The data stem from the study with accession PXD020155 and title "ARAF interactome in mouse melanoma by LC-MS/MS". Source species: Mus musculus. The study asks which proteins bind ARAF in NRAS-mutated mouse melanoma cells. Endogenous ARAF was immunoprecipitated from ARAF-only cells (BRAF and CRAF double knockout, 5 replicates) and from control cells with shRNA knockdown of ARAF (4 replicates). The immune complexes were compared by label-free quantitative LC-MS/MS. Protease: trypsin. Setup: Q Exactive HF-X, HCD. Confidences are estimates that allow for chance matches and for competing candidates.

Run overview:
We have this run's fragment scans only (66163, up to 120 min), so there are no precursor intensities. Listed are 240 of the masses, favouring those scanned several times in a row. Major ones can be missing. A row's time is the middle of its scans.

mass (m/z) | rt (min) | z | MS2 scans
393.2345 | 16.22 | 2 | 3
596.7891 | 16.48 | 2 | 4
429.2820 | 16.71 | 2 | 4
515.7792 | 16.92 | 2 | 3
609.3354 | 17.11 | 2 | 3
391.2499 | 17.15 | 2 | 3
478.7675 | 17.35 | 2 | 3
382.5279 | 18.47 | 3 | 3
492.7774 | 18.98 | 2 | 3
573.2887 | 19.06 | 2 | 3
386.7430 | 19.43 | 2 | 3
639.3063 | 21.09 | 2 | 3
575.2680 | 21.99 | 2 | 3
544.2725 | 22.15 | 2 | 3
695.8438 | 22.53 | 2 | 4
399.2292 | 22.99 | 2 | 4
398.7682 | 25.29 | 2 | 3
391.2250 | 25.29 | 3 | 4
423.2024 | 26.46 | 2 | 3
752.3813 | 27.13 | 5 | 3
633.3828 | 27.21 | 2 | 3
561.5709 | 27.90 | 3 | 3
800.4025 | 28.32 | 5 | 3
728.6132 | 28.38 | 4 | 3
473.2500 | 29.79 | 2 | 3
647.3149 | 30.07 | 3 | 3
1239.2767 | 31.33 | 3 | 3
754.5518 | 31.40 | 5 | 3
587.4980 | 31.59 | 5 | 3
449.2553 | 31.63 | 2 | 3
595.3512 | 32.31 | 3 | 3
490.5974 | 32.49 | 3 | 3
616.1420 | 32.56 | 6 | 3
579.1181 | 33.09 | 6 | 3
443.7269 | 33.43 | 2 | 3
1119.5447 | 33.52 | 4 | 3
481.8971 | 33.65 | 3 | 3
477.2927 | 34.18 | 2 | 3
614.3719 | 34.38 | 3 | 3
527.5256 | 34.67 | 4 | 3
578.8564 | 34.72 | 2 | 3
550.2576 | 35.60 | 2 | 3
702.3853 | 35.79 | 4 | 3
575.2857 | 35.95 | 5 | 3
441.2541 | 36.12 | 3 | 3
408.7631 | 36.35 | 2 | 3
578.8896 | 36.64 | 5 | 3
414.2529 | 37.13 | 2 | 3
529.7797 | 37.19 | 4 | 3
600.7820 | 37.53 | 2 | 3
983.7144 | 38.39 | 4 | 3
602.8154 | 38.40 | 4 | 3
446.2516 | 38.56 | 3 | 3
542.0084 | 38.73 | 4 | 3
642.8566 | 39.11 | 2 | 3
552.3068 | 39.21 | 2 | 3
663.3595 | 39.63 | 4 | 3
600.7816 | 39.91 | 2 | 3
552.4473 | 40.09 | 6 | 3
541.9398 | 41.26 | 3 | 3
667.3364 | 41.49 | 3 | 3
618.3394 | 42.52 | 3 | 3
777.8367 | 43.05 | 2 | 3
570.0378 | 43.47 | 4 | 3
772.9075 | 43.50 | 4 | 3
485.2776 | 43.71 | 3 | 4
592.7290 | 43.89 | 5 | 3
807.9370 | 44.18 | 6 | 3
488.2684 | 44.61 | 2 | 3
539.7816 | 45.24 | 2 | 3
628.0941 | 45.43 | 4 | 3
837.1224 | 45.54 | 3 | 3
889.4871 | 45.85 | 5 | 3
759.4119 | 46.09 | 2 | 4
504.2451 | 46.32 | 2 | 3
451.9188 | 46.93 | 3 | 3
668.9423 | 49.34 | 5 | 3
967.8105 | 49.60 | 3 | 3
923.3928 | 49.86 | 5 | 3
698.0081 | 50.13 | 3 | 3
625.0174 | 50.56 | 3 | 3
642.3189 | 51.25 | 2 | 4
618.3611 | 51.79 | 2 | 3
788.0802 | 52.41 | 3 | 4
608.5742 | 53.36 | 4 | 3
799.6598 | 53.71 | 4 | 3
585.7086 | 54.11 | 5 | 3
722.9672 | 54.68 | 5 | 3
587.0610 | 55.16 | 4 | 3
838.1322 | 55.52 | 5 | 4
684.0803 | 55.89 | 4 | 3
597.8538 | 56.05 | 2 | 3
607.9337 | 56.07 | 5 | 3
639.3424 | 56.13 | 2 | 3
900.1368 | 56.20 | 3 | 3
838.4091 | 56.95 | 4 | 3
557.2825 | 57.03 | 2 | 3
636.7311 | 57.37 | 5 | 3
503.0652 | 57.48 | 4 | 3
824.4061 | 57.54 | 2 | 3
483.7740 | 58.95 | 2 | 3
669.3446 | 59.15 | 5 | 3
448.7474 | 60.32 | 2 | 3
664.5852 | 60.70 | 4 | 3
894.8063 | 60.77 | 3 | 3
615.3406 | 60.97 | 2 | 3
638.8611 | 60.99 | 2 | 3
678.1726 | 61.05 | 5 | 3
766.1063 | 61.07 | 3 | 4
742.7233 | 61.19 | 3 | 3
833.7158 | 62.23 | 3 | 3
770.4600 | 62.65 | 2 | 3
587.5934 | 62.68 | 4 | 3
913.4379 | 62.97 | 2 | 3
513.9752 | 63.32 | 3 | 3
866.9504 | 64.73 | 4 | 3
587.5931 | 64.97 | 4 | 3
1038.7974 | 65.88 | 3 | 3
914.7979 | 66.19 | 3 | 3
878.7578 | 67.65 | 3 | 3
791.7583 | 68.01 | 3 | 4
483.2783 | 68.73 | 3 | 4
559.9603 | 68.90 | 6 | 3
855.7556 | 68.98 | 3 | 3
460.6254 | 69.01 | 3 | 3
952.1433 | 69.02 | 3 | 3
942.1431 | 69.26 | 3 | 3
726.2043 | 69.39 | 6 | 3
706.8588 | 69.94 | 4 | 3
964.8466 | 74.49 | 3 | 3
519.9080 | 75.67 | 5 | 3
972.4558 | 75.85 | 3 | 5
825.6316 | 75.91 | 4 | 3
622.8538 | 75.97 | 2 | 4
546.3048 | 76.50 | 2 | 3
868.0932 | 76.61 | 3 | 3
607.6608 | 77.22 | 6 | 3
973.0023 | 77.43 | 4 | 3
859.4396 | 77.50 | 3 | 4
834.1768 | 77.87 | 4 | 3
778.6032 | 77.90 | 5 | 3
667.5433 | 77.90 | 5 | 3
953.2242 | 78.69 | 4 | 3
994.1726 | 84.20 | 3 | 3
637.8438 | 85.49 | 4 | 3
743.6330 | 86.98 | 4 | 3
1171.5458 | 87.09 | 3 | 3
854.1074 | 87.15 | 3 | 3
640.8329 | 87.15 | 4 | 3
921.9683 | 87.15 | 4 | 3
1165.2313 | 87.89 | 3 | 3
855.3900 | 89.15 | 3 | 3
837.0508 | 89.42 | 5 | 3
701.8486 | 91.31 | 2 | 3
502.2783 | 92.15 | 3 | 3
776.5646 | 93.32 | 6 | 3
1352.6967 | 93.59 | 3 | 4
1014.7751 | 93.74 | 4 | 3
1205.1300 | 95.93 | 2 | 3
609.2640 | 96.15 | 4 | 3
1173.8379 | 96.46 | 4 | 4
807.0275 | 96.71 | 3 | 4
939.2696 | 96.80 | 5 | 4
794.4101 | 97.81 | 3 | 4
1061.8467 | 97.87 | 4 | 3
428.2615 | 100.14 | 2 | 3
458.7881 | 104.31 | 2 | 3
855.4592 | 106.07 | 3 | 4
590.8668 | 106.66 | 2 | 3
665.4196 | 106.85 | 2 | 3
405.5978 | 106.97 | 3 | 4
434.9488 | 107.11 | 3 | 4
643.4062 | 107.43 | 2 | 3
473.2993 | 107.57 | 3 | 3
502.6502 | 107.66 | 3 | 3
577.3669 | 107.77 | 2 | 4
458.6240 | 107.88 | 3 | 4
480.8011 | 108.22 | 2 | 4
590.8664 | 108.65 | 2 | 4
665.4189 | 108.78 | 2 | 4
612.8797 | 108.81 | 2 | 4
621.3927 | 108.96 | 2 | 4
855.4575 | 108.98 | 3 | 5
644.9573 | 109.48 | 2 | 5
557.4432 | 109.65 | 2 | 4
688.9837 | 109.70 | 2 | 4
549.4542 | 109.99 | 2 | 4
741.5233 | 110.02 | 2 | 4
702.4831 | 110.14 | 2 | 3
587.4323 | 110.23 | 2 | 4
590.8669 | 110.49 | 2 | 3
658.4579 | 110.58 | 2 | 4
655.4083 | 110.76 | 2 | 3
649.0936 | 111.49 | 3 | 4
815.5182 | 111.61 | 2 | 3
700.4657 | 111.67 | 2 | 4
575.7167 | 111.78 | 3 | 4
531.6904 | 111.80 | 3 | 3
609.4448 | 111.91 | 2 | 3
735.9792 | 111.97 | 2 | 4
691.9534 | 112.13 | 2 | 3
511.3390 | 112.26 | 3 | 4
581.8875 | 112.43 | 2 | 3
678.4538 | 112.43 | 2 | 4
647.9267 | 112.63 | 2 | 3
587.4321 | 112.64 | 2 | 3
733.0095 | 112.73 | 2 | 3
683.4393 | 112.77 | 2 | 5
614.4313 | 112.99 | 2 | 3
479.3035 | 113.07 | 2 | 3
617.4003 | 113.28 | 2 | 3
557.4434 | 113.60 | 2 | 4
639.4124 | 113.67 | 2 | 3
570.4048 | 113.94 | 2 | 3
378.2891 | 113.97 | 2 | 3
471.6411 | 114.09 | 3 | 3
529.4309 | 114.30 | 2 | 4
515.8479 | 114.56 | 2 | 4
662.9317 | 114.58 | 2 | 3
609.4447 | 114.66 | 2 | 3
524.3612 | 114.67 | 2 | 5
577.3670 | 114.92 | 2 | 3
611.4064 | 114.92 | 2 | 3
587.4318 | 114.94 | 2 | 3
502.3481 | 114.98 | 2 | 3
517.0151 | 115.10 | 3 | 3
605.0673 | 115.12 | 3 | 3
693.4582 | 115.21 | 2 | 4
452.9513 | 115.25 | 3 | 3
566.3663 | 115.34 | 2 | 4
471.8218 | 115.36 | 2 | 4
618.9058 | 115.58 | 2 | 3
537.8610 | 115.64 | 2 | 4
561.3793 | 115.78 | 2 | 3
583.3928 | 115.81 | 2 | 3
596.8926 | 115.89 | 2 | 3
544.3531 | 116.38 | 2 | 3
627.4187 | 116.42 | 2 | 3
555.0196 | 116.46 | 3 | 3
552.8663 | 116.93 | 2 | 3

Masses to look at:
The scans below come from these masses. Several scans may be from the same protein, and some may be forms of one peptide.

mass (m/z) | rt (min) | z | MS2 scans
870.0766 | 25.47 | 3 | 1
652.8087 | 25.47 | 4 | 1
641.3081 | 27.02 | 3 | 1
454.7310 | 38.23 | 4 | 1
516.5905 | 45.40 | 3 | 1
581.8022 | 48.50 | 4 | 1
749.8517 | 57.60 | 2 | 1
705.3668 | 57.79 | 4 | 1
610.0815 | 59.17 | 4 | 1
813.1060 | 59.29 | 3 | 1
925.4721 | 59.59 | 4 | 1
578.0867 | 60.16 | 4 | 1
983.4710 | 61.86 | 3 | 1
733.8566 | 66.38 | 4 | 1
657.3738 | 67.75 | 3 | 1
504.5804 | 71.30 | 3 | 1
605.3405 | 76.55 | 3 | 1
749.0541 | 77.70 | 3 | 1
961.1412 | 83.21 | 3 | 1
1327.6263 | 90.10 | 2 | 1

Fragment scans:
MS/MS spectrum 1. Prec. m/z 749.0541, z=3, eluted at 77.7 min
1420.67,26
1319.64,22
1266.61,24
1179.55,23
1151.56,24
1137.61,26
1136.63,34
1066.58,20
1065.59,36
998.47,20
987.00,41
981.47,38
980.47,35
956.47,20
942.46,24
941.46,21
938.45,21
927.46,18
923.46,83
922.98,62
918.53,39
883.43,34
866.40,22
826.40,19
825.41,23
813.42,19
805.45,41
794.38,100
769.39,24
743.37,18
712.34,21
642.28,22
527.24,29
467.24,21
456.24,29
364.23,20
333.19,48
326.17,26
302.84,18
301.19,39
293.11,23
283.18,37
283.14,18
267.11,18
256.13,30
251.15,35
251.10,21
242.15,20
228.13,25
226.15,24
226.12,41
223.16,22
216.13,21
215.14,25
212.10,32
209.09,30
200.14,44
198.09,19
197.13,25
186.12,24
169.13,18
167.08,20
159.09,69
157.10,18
Interpretation: RFYPTEWQAFIDSLQSKK picked at isotope +1 90%
Protein: Nucleolar protein 16 (Nop16, Q9CPT5)
Marked peaks: [(159.09, "immonium W"), (467.24, "b3"), (794.38, "b6"), (805.45, "y7"), (918.53, "y8"), (980.47, "b7"), (981.47, "b7 13C"), (1065.59, "y9"), (1136.63, "y10"), (1151.56, "a9"), (1179.55, "b9")]

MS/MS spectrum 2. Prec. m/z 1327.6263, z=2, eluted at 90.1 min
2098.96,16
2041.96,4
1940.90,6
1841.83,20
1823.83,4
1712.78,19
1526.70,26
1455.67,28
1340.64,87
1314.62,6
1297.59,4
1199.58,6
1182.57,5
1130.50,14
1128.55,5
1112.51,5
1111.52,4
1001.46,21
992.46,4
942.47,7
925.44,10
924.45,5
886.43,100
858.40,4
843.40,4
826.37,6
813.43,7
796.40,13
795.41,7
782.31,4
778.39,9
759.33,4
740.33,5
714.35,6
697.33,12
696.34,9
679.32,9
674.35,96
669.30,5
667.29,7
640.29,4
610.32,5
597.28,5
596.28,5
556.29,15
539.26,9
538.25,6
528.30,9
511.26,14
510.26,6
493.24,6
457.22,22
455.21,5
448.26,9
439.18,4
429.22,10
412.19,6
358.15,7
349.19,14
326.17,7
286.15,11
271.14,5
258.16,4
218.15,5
Interpretation: VWGNVGTVEWADPIEDPDPEVMAK 99%
Protein: Heterogeneous nuclear ribonucleoprotein Q (Syncrip, Q7TMK9)
Marked peaks: [(218.15, "y2"), (258.16, "a2"), (271.14, "internal GNV"), (286.15, "b2"), (326.17, "internal DPI"), (349.19, "y3"), (358.15, "internal WGN"), (429.22, "a4"), (439.18, "internal PDPE"), (448.26, "y4"), (455.21, "internal DPIE"), (457.22, "b4"), (538.25, "internal PDPEV"), (539.26, "b5-NH3"), (556.29, "b5"), (596.28, "b6-NH3"), (667.29, "internal PIEDPD"), (674.35, "y6"), (696.34, "b7-H2O"), (697.33, "b7-NH3"), (714.35, "b7"), (795.41, "b8-H2O"), (796.40, "b8-NH3"), (813.43, "b8"), (886.43, "y8"), (924.45, "b9-H2O"), (925.44, "b9-NH3"), (942.47, "b9"), (1001.46, "y9"), (1111.52, "b10-NH3"), (1128.55, "b10"), (1130.50, "y10"), (1199.58, "b11"), (1297.59, "b12-NH3"), (1314.62, "b12"), (1340.64, "y12"), (1455.67, "y13"), (1526.70, "y14"), (1712.78, "y15"), (1841.83, "y16"), (1940.90, "y17"), (2098.96, "y19")]

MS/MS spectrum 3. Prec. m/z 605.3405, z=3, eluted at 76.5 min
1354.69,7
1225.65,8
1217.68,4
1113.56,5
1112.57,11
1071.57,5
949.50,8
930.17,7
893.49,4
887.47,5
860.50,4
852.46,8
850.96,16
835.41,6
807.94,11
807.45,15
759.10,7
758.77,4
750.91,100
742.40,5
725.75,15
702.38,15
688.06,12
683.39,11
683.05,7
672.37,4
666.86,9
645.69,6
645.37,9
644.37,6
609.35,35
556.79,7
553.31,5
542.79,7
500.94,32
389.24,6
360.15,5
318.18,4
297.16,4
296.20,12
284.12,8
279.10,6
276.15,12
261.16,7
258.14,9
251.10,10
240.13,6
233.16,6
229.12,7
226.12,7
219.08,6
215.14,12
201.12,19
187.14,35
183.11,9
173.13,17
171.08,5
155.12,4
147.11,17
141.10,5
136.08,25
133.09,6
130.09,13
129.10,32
Interpretation: LSLPADIRLPEGYLEK 99%
Protein: Cyclin-dependent kinase 16 (Cdk16, Q04735)
Marked peaks: [(129.10, "y1-H2O"), (130.09, "y1-NH3"), (136.08, "immonium Y"), (147.11, "y1"), (173.13, "a2"), (183.11, "b2-H2O"), (201.12, "b2"), (229.12, "internal DI"), (258.14, "y2-H2O"), (276.15, "y2"), (284.12, "internal PAD"), (296.20, "b3-H2O"), (389.24, "y3"), (500.94, "y13+++"), (553.31, "internal PADIR"), (609.35, "y10++"), (666.86, "y11++"), (702.38, "y12++"), (742.40, "y13-NH3++"), (750.91, "y13++"), (807.45, "y14++"), (835.41, "y7"), (850.96, "y15++"), (1217.68, "y10")]

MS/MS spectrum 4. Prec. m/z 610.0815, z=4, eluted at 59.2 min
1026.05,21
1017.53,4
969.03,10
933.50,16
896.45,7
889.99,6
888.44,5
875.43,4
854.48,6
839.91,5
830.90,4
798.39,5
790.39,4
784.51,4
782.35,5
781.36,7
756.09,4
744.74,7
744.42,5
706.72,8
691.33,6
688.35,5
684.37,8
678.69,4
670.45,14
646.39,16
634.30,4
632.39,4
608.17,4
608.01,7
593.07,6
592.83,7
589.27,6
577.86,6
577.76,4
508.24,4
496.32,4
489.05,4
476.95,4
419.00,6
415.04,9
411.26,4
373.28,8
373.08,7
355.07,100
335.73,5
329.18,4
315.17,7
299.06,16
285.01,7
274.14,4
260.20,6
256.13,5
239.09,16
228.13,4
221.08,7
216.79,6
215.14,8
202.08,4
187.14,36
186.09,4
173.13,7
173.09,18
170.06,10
Interpretation: TATINASASHSRLDDINPTVLIK 90%
Protein: Prostaglandin G/H synthase 2 (Ptgs2, Q05769)
Marked peaks: [(173.09, "b2"), (187.14, "y3++"), (256.13, "b3-H2O"), (260.20, "y2"), (274.14, "b3"), (329.18, "internal TIN"), (335.73, "y6++"), (373.28, "y3"), (411.26, "internal PTVL"), (670.45, "y6"), (684.37, "y19+++"), (854.48, "y15++"), (875.43, "b17-H2O++"), (889.99, "y16++"), (933.50, "y17++"), (969.03, "y18++"), (1017.53, "y19-NH3++"), (1026.05, "y19++")]

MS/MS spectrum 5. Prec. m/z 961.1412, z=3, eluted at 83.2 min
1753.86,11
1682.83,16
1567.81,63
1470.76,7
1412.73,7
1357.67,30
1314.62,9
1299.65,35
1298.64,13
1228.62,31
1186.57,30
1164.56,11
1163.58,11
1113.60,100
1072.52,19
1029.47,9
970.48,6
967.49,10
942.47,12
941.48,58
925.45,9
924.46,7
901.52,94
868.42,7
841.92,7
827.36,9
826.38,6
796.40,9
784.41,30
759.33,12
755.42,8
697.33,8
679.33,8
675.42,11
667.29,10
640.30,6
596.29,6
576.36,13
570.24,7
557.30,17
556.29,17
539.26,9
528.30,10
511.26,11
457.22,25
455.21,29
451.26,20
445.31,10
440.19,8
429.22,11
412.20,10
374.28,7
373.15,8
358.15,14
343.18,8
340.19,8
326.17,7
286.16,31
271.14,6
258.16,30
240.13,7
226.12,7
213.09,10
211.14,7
Compared with scan 2, the neutral mass is about 227.16 Da heavier. Shared peaks include scan 2's b2, b4, b5, b9 and b12. Shifted by that mass: scan 2's y2 to 445.31 (y4 here), y3 to 576.36 (y5 here), y4 to 675.42 (y6 here), y6 to 901.52 (y8 here), y8 to 1113.60 (y10 here).
Interpretation: VWGNVGTVEWADPIEDPDPEVMAKVK 99%
Protein: Heterogeneous nuclear ribonucleoprotein Q (Syncrip, Q7TMK9)
Marked peaks: [(211.14, "internal PI"), (213.09, "internal DP"), (258.16, "a2"), (271.14, "internal GNV"), (286.16, "b2"), (326.17, "internal DPI"), (340.19, "internal PIE"), (343.18, "b3"), (358.15, "internal WGN"), (373.15, "internal WAD"), (374.28, "y3"), (429.22, "a4"), (445.31, "y4"), (451.26, "y8++"), (455.21, "internal DPIE"), (457.22, "b4"), (528.30, "a5"), (539.26, "b5-NH3"), (556.29, "b5"), (557.30, "y10++"), (576.36, "y5"), (667.29, "internal PIEDPD"), (675.42, "y6"), (697.33, "b7-NH3"), (784.41, "y14++"), (796.40, "b8-NH3"), (841.92, "y15++"), (901.52, "y8"), (924.46, "b9-H2O"), (925.45, "b9-NH3"), (942.47, "b9"), (970.48, "y17++"), (1113.60, "y10"), (1163.58, "y21++"), (1228.62, "y11"), (1298.64, "y24++"), (1314.62, "b12"), (1357.67, "y12"), (1470.76, "y13"), (1567.81, "y14"), (1682.83, "y15"), (1753.86, "y16")]

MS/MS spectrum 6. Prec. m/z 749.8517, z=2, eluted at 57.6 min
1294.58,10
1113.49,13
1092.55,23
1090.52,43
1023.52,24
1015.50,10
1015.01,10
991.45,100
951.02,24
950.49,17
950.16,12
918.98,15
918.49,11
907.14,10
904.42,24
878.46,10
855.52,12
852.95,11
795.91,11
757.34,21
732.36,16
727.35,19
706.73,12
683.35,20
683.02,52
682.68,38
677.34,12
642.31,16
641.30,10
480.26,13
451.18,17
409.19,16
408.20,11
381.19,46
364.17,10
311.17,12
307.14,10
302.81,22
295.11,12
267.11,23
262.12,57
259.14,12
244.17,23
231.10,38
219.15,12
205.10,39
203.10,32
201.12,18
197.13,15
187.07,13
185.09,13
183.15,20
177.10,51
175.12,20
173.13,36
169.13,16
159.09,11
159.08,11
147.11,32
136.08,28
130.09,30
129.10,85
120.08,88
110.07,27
Interpretation: GFGFVSFDSHEAAK 99%
Protein: Polyadenylate-binding protein 5 (Pabpc4l, G5E8X2)
Marked peaks: [(110.07, "immonium H"), (120.08, "immonium F"), (129.10, "y1-H2O"), (130.09, "y1-NH3"), (147.11, "y1"), (177.10, "a2"), (201.12, "y2-NH3"), (205.10, "b2"), (262.12, "b3"), (381.19, "a4"), (409.19, "b4"), (642.31, "y6"), (757.34, "y7"), (904.42, "y8"), (991.45, "y9"), (1090.52, "y10")]

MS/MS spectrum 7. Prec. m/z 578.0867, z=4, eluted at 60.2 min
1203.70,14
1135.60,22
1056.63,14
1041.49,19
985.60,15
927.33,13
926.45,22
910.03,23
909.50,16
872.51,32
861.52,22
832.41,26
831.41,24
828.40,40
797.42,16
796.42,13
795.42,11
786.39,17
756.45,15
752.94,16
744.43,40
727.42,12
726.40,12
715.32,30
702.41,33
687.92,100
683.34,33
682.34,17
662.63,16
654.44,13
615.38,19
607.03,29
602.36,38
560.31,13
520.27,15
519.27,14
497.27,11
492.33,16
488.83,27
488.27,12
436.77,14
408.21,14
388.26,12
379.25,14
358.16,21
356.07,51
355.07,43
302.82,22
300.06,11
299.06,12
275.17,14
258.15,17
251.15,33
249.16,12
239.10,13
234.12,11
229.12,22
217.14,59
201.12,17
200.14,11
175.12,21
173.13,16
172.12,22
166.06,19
Interpretation: IHKLPDTTSIFALKEVQLQK 99%
Protein: Cyclin-dependent kinase 16 (Cdk16, Q04735)
Marked peaks: [(251.15, "b2"), (258.15, "y2-NH3"), (275.17, "y2"), (379.25, "b3"), (388.26, "y3"), (436.77, "y7++"), (488.27, "b9-H2O++"), (492.33, "b4"), (497.27, "b9++"), (602.36, "y10++"), (615.38, "y5"), (702.41, "y12++"), (744.43, "y6"), (752.94, "y13++"), (872.51, "y7"), (909.50, "y16++"), (985.60, "y8"), (1056.63, "y9"), (1203.70, "y10")]
Likely co-fragmented peptide: LDELYGTWR/2 at m/z 576.79, with y1 175.12, b2 229.12, b3 358.16, y4 519.27, y5 682.34, y6 795.42

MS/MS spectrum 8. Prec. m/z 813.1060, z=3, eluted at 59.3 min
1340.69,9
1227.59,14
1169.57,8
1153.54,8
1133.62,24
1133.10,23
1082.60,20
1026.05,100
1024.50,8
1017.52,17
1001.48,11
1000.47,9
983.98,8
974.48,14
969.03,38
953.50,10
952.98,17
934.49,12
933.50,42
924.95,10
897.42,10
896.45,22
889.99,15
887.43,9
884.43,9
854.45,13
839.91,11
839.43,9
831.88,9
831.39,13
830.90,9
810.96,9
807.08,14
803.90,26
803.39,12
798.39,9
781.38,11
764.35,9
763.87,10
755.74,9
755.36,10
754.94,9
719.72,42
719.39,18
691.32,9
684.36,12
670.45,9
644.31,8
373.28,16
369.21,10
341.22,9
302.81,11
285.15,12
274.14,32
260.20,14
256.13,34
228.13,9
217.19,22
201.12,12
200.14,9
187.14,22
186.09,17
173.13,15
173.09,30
Same neutral mass as scan 4, at another charge and at about the same time. The peaks in common include scan 4's y2, y3, y3++, y6, y16++, y17++, y18++ and y19++.
Interpretation: TATINASASHSRLDDINPTVLIK 90%
Protein: Prostaglandin G/H synthase 2 (Ptgs2, Q05769)
Marked peaks: [(173.09, "b2"), (173.13, "internal TV-CO"), (186.09, "internal NA"), (187.14, "y3++"), (200.14, "internal IN-CO"), (201.12, "internal TV"), (228.13, "internal IN"), (256.13, "b3-H2O"), (260.20, "y2"), (274.14, "b3"), (369.21, "b4-H2O"), (373.28, "y3"), (670.45, "y6"), (755.74, "y21+++"), (810.96, "y14++"), (884.43, "b17++"), (889.99, "y16++"), (933.50, "y17++"), (969.03, "y18++"), (974.48, "b19-H2O++"), (1024.50, "b20-NH3++"), (1026.05, "y19++"), (1082.60, "y20++"), (1133.10, "y21++")]

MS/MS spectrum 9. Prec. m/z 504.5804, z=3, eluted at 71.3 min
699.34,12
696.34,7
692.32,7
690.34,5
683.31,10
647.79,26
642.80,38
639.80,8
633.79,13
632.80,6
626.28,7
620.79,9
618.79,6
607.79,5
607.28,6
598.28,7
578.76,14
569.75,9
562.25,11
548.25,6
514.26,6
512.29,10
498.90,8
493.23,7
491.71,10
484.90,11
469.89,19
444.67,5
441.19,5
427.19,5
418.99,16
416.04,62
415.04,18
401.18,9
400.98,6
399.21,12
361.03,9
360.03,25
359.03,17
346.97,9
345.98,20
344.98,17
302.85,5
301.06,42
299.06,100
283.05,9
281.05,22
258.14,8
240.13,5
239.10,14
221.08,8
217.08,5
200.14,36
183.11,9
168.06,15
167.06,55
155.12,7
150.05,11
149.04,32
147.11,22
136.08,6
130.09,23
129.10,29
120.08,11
Interpretation: NLANTVTEEILEK and a calcium ion in place of two protons (+37.947 Da), position not fixed by the fragments 40%; else none of these 60%
Protein: Heterogeneous nuclear ribonucleoprotein Q (Syncrip, Q7TMK9), if the peptide is right
Marked peaks: [(129.10, "y1-H2O"), (130.09, "y1-NH3"), (147.11, "y1"), (200.14, "a2"), (258.14, "y2-H2O"), (498.90, "precursor-NH3+++"), (514.26, "b5"), (598.28, "y10-H2O++"), (607.28, "y10++"), (633.79, "y11-H2O++"), (642.80, "y11++"), (690.34, "y12-H2O++"), (699.34, "y12++")]

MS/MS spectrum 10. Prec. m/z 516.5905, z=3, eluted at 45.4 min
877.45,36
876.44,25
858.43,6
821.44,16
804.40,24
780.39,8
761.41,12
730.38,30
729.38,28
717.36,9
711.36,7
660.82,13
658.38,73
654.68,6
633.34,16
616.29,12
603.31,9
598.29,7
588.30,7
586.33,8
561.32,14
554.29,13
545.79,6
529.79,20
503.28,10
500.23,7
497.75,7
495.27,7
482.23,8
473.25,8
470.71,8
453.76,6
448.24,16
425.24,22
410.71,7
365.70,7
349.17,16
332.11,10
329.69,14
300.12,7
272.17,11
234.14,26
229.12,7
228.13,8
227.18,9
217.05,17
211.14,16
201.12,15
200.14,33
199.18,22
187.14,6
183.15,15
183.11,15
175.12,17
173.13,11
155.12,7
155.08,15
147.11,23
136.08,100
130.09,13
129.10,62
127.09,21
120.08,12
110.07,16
Interpretation: NLDDTIDDETLRK 99%
Protein: Polyadenylate-binding protein 5 (Pabpc4l, G5E8X2)
Marked peaks: [(129.10, "y1-H2O"), (130.09, "y1-NH3"), (147.11, "y1"), (200.14, "a2"), (228.13, "b2"), (495.27, "y8++"), (545.79, "y9++"), (603.31, "y10++"), (660.82, "y11++"), (717.36, "y12++"), (761.41, "y6"), (858.43, "y7-H2O"), (876.44, "y7")]
Likely co-fragmented peptide: TKPDSSIYPLVDSK/3 at m/z 517.28, with y2 234.14, y3 349.17, y4 448.24, y5 561.32, b6 616.29, y6 658.38, b7 729.38, y7 821.44

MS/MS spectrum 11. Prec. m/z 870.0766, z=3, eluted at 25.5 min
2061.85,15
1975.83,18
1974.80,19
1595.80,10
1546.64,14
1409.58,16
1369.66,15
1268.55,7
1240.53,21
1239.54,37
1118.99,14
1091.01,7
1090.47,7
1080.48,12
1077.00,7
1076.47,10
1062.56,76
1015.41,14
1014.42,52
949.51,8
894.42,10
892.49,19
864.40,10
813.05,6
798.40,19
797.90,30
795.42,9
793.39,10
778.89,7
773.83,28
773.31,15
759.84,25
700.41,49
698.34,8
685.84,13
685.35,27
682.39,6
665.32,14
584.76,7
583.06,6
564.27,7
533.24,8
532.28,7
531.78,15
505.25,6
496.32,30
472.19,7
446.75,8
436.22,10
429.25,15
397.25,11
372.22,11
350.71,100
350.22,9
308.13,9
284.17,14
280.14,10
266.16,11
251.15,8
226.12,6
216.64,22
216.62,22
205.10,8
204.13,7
Interpretation: GDRGENGSP(ox)GAPGAP(ox)GHP(ox)GPPGPVGPSGK 35%; else none of these 65%
Protein: Collagen alpha-1(III) chain (Col3a1, P08121), if the peptide is right
Marked peaks: [(204.13, "y2"), (226.12, "internal GAP"), (308.13, "internal P(ox)GH"), (446.75, "y10++"), (472.19, "b10++"), (531.78, "y12++"), (533.24, "internal PGAP(ox)GH"), (584.76, "b13++"), (685.35, "y15++"), (773.31, "b8"), (773.83, "b17++"), (795.42, "y9"), (797.90, "y18++"), (864.40, "precursor-NH3+++"), (892.49, "y10"), (949.51, "y11"), (1014.42, "b11"), (1062.56, "y12"), (1239.54, "b14"), (1369.66, "y15"), (1409.58, "b16"), (1546.64, "b17")]

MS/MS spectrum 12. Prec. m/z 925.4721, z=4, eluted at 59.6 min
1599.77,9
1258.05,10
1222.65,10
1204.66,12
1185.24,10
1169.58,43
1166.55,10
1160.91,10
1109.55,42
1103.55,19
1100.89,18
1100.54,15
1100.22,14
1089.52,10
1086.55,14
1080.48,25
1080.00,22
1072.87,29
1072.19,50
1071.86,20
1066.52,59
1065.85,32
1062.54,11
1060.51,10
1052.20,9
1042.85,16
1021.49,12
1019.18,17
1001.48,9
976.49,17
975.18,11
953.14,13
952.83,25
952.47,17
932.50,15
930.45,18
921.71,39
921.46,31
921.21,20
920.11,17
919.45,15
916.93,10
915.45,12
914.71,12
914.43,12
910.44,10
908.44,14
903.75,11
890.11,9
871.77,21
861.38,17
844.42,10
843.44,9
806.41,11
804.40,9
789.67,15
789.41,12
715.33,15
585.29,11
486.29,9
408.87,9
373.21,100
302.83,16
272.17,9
Interpretation: AMEVDTEERPRDLVRKPYVVNDLEAEASLPEK 30%; else none of these 70%
Protein: Nucleolar protein 16 (Nop16, Q9CPT5), if the peptide is right
Marked peaks: [(373.21, "y3"), (486.29, "y4"), (715.33, "b12++"), (871.77, "b22+++"), (921.21, "precursor-NH3++++"), (921.46, "precursor-NH3++++ 13C"), (921.71, "precursor-NH3++++ 13C2"), (952.47, "b24+++"), (975.18, "y25+++"), (1019.18, "b26+++"), (1042.85, "b27+++"), (1071.86, "b28+++"), (1072.19, "b28+++ 13C"), (1086.55, "y10"), (1109.55, "b29+++")]

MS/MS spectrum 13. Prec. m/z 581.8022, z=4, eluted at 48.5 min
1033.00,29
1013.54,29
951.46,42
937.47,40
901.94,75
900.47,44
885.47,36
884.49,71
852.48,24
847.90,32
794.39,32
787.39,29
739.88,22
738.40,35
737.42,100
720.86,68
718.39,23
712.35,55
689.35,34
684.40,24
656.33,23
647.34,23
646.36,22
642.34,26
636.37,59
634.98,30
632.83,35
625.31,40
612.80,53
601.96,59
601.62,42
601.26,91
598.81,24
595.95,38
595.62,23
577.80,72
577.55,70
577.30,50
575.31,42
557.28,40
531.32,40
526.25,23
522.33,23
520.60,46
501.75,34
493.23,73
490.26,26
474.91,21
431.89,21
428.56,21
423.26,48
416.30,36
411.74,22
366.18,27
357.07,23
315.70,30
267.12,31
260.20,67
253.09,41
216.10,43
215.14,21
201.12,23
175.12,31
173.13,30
Interpretation: DREAELRDKPTEFTNVYIK 99%
Protein: Polyadenylate-binding protein 5 (Pabpc4l, G5E8X2)
Marked peaks: [(216.10, "internal TN"), (260.20, "y2"), (423.26, "y3"), (490.26, "internal NVYI"), (493.23, "b8++"), (522.33, "y4"), (557.28, "b9++"), (577.30, "precursor-H2O++++"), (577.55, "precursor-NH3++++"), (577.80, "precursor-NH3++++ 13C"), (601.26, "b5"), (601.62, "b15+++"), (601.96, "b15+++ 13C"), (636.37, "y5"), (647.34, "b11-H2O++"), (656.33, "b11++"), (712.35, "b12-NH3++"), (720.86, "b12++"), (737.42, "y6"), (794.39, "b13++"), (884.49, "y7"), (901.94, "b15++"), (951.46, "b16++"), (1013.54, "y8"), (1033.00, "b17++")]

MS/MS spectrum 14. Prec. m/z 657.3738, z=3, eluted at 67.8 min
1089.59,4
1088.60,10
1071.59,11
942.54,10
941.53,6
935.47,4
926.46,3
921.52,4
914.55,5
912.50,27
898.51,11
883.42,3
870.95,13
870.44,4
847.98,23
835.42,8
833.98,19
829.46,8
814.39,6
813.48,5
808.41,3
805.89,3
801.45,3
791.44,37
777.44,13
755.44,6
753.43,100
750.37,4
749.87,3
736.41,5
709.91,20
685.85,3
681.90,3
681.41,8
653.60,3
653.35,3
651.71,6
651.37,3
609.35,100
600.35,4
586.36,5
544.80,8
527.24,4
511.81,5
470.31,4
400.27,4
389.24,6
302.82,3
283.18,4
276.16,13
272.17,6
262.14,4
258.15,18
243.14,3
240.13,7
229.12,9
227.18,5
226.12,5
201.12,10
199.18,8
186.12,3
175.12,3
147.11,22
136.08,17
Against scan 3, this peptide measures about 156.10 Da heavier. The peaks in common include scan 3's y1, y2, y3, y7 and y10++.
Interpretation: RLSLPADIRLPEGYLEK 99%
Protein: Cyclin-dependent kinase 16 (Cdk16, Q04735)
Marked peaks: [(136.08, "immonium Y"), (147.11, "y1"), (201.12, "internal LS"), (229.12, "internal DI"), (258.15, "y2-H2O"), (276.16, "y2"), (389.24, "y3"), (470.31, "b4"), (511.81, "b9++"), (600.35, "y10-H2O++"), (609.35, "y10++"), (651.37, "precursor-H2O+++"), (651.71, "precursor-NH3+++"), (709.91, "b13++"), (736.41, "b7-NH3"), (753.43, "b7"), (791.44, "b14++"), (835.42, "y7"), (847.98, "b15++"), (898.51, "y16-H2O++"), (912.50, "b16++")]

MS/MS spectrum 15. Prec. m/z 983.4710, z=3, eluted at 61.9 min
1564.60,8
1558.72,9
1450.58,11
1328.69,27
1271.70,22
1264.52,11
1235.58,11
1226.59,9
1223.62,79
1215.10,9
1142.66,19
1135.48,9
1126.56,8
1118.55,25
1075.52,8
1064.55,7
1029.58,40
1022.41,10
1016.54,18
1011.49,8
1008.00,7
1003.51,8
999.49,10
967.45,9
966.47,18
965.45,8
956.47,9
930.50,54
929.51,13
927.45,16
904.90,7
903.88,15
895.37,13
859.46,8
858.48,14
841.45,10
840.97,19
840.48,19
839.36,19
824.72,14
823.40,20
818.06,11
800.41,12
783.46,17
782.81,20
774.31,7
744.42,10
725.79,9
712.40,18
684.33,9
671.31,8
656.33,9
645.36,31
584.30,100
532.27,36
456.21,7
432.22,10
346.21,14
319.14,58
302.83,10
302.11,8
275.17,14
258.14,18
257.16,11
Interpretation: AMEEM(ox)NGKDLEGENIEIVFAKPPDQK 60%; else AM(ox)EEMNGKDLEGENIEIVFAKPPDQK 30%
The site of the modification is ambiguous.
Protein: Heterogeneous nuclear ribonucleoprotein Q (Syncrip, Q7TMK9)
Marked peaks (first sequence): [(257.16, "y2-H2O"), (258.14, "y2-NH3"), (275.17, "y2"), (584.30, "y5"), (712.40, "y6"), (725.79, "b13++"), (774.31, "b14-NH3++"), (782.81, "b14++"), (839.36, "b15++"), (895.37, "b16-NH3++"), (903.88, "b16++"), (930.50, "y8"), (1029.58, "y9"), (1135.48, "b10"), (1142.66, "y10"), (1264.52, "b11"), (1271.70, "y11"), (1450.58, "b13")]

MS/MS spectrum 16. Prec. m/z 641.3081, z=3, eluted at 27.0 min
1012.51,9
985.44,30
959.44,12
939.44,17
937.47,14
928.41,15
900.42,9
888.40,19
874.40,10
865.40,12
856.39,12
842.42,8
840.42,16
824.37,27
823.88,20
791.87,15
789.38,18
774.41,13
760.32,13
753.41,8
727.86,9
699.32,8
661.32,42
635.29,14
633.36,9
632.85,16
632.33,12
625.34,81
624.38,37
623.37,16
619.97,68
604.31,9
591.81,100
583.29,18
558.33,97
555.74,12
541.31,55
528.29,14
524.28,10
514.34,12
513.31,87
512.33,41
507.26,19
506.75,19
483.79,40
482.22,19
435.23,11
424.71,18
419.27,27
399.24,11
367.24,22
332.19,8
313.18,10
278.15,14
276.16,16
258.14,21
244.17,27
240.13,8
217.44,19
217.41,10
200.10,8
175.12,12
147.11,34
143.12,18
Interpretation: SGDRGETGPAGPSGAPGPAGAR 90%
Protein: Collagen alpha-1(III) chain (Col3a1, P08121)
Marked peaks: [(175.12, "y1"), (313.18, "y7++"), (528.29, "y6"), (625.34, "y7"), (635.29, "precursor-H2O+++"), (753.41, "y9"), (760.32, "b8"), (840.42, "y10"), (865.40, "b21-H2O++"), (874.40, "b21++"), (900.42, "a10"), (928.41, "b10"), (937.47, "y11"), (985.44, "b11")]

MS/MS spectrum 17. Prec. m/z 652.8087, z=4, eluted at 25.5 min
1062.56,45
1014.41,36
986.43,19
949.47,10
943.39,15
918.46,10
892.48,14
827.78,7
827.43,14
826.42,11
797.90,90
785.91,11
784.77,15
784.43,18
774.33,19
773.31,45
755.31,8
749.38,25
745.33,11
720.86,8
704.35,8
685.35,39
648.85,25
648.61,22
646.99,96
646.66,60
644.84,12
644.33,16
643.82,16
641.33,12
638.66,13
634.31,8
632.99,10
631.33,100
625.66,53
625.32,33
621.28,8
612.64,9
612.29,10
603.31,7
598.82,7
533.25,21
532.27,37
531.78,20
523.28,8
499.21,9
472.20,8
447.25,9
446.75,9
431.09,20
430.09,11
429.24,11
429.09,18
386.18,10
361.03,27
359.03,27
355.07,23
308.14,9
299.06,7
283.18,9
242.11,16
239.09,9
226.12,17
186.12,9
Interpretation: GDRGENGSP(ox)GAPGAP(ox)GHP(ox)GPPGPVGPSGK 35%; else none of these 65%
Protein: Collagen alpha-1(III) chain (Col3a1, P08121), if the peptide is right
Marked peaks: [(186.12, "y2-H2O"), (226.12, "internal GAP"), (242.11, "internal P(ox)GA"), (308.14, "internal P(ox)GH"), (386.18, "b4"), (446.75, "y10++"), (447.25, "y10++ 13C"), (472.20, "b10++"), (499.21, "b11-NH3++"), (531.78, "y12++"), (532.27, "y18+++"), (533.25, "internal PGAP(ox)GH"), (612.64, "y21+++"), (685.35, "y15++"), (720.86, "y16++"), (745.33, "a8"), (749.38, "y17++"), (755.31, "b8-H2O"), (773.31, "b8"), (797.90, "y18++"), (892.48, "y10"), (918.46, "y21++"), (943.39, "b10"), (986.43, "a11"), (1014.41, "b11"), (1062.56, "y12")]

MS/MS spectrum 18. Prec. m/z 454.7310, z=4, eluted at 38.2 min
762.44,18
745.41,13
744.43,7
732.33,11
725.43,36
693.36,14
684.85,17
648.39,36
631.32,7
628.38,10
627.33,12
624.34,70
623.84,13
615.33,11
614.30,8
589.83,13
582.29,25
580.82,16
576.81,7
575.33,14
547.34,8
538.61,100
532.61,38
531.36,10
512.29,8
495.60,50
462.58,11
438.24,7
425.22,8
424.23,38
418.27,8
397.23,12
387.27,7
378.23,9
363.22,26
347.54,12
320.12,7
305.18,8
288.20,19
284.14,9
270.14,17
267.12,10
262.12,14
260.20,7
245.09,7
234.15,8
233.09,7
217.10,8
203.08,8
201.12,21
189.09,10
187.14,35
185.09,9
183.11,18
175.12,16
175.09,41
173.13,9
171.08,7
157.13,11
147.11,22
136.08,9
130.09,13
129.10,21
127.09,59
Interpretation: AMEVDTEERPRDLVR 99%
Protein: Nucleolar protein 16 (Nop16, Q9CPT5)
Marked peaks: [(175.09, "a2"), (175.12, "y1"), (203.08, "b2"), (347.54, "y8+++"), (378.23, "y6++"), (387.27, "y3"), (424.23, "y10+++"), (462.58, "y11+++"), (495.60, "y12+++"), (512.29, "y8-NH3++"), (538.61, "y13+++"), (576.81, "y9-NH3++"), (582.29, "y14+++"), (627.33, "y10-NH3++"), (684.85, "y11-NH3++"), (693.36, "y11++")]

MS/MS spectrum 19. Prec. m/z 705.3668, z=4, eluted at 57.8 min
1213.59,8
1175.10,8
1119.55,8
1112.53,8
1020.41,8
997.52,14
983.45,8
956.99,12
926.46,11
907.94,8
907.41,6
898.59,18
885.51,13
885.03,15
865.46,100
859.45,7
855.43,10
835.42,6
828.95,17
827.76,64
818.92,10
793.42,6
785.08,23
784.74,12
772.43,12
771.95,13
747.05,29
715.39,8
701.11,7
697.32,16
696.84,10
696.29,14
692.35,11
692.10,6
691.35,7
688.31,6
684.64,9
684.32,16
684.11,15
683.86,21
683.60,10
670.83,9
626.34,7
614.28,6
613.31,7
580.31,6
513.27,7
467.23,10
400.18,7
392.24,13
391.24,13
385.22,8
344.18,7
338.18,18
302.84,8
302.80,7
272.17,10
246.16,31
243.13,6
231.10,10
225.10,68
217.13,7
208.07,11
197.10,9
Interpretation: SHLELPLEENLNRRLQEEGSVEAR 90%
Protein: Coiled-coil domain-containing protein 124 (Ccdc124, Q9D8X2)
Marked peaks: [(197.10, "a2"), (225.10, "b2"), (243.13, "internal LE"), (246.16, "y2"), (338.18, "b3"), (467.23, "b4"), (580.31, "b5"), (701.11, "precursor-NH3++++"), (715.39, "y12++"), (747.05, "y19+++"), (772.43, "b7-H2O"), (784.74, "y20+++"), (785.08, "y20+++ 13C"), (827.76, "y21+++"), (828.95, "y14++"), (865.46, "y22+++")]

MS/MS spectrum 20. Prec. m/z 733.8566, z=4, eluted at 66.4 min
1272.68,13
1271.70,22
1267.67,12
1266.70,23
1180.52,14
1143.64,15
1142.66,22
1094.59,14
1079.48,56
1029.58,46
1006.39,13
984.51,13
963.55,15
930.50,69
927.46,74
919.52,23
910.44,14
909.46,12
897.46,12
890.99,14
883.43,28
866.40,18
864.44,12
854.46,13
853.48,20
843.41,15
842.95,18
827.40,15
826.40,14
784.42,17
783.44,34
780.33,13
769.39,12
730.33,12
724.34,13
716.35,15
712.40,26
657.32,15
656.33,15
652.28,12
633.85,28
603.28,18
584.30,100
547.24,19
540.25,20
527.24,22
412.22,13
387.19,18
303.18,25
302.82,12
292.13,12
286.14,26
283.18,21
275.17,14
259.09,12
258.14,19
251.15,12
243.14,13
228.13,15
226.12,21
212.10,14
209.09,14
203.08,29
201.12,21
Interpretation: AMEEMNGKDLEGENIEIVFAKPPDQK 90%
Protein: Heterogeneous nuclear ribonucleoprotein Q (Syncrip, Q7TMK9)
Marked peaks: [(203.08, "b2"), (258.14, "y2-NH3"), (275.17, "y2"), (584.30, "y5"), (712.40, "y6"), (783.44, "y7"), (842.95, "y15++"), (930.50, "y8"), (1006.39, "b9"), (1029.58, "y9"), (1142.66, "y10"), (1271.70, "y11")]

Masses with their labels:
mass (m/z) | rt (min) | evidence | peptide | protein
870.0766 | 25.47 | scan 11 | GDRGENGSP(ox)GAPGAP(ox)GHP(ox)GPPGPVGPSGK (only a guess) | Col3a1, if the peptide is right
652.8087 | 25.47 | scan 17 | GDRGENGSP(ox)GAPGAP(ox)GHP(ox)GPPGPVGPSGK (only a guess) | Col3a1, if the peptide is right
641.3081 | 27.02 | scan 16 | SGDRGETGPAGPSGAPGPAGAR | Col3a1
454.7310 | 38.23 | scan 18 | AMEVDTEERPRDLVR | Nop16
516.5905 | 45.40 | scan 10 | NLDDTIDDETLRK | Pabpc4l
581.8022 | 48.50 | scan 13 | DREAELRDKPTEFTNVYIK | Pabpc4l
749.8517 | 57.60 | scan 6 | GFGFVSFDSHEAAK | Pabpc4l
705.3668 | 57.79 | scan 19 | SHLELPLEENLNRRLQEEGSVEAR | Ccdc124
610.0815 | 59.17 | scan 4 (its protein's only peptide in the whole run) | TATINASASHSRLDDINPTVLIK | Ptgs2 (rests on one peptide)
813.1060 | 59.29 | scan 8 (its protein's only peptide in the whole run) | TATINASASHSRLDDINPTVLIK | Ptgs2 (rests on one peptide)
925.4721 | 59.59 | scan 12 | AMEVDTEERPRDLVRKPYVVNDLEAEASLPEK (only a guess) | Nop16, if the peptide is right
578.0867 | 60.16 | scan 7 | IHKLPDTTSIFALKEVQLQK | Cdk16
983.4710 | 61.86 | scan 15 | AMEEM(ox)NGKDLEGENIEIVFAKPPDQK (site uncertain) | Syncrip
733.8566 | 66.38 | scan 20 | AMEEMNGKDLEGENIEIVFAKPPDQK | Syncrip
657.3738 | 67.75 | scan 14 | RLSLPADIRLPEGYLEK | Cdk16
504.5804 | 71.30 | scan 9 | NLANTVTEEILEK and a calcium ion in place of two protons (+37.947 Da), position not fixed by the fragments (only a guess) | Syncrip, if the peptide is right
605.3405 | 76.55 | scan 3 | LSLPADIRLPEGYLEK | Cdk16
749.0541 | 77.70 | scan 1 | RFYPTEWQAFIDSLQSKK picked at isotope +1 | Nop16
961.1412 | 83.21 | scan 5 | VWGNVGTVEWADPIEDPDPEVMAKVK | Syncrip
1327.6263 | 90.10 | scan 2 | VWGNVGTVEWADPIEDPDPEVMAK | Syncrip

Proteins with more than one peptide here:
- Scans 1 and 18: 2 peptides of Nucleolar protein 16 (Nop16, Q9CPT5). These scans cover residues 75-89 and 157-174 of its 178 residues. Scan 12 may belong here too.
- Scans 2, 5, 15 and 20: 3 peptides of Heterogeneous nuclear ribonucleoprotein Q (Syncrip, Q7TMK9). These scans cover residues 313-338 and 387-412 of its 623 residues. Scan 9 may belong here too.
- Scans 3, 7 and 14: 3 peptides of Cyclin-dependent kinase 16 (Cdk16, Q04735). These scans cover residues 117-133 and 453-472 of its 496 residues.
- Scans 6, 10 and 13: 3 peptides of Polyadenylate-binding protein 5 (Pabpc4l, G5E8X2). These scans cover residues 177-195, 231-244 and 299-311 of its 370 residues.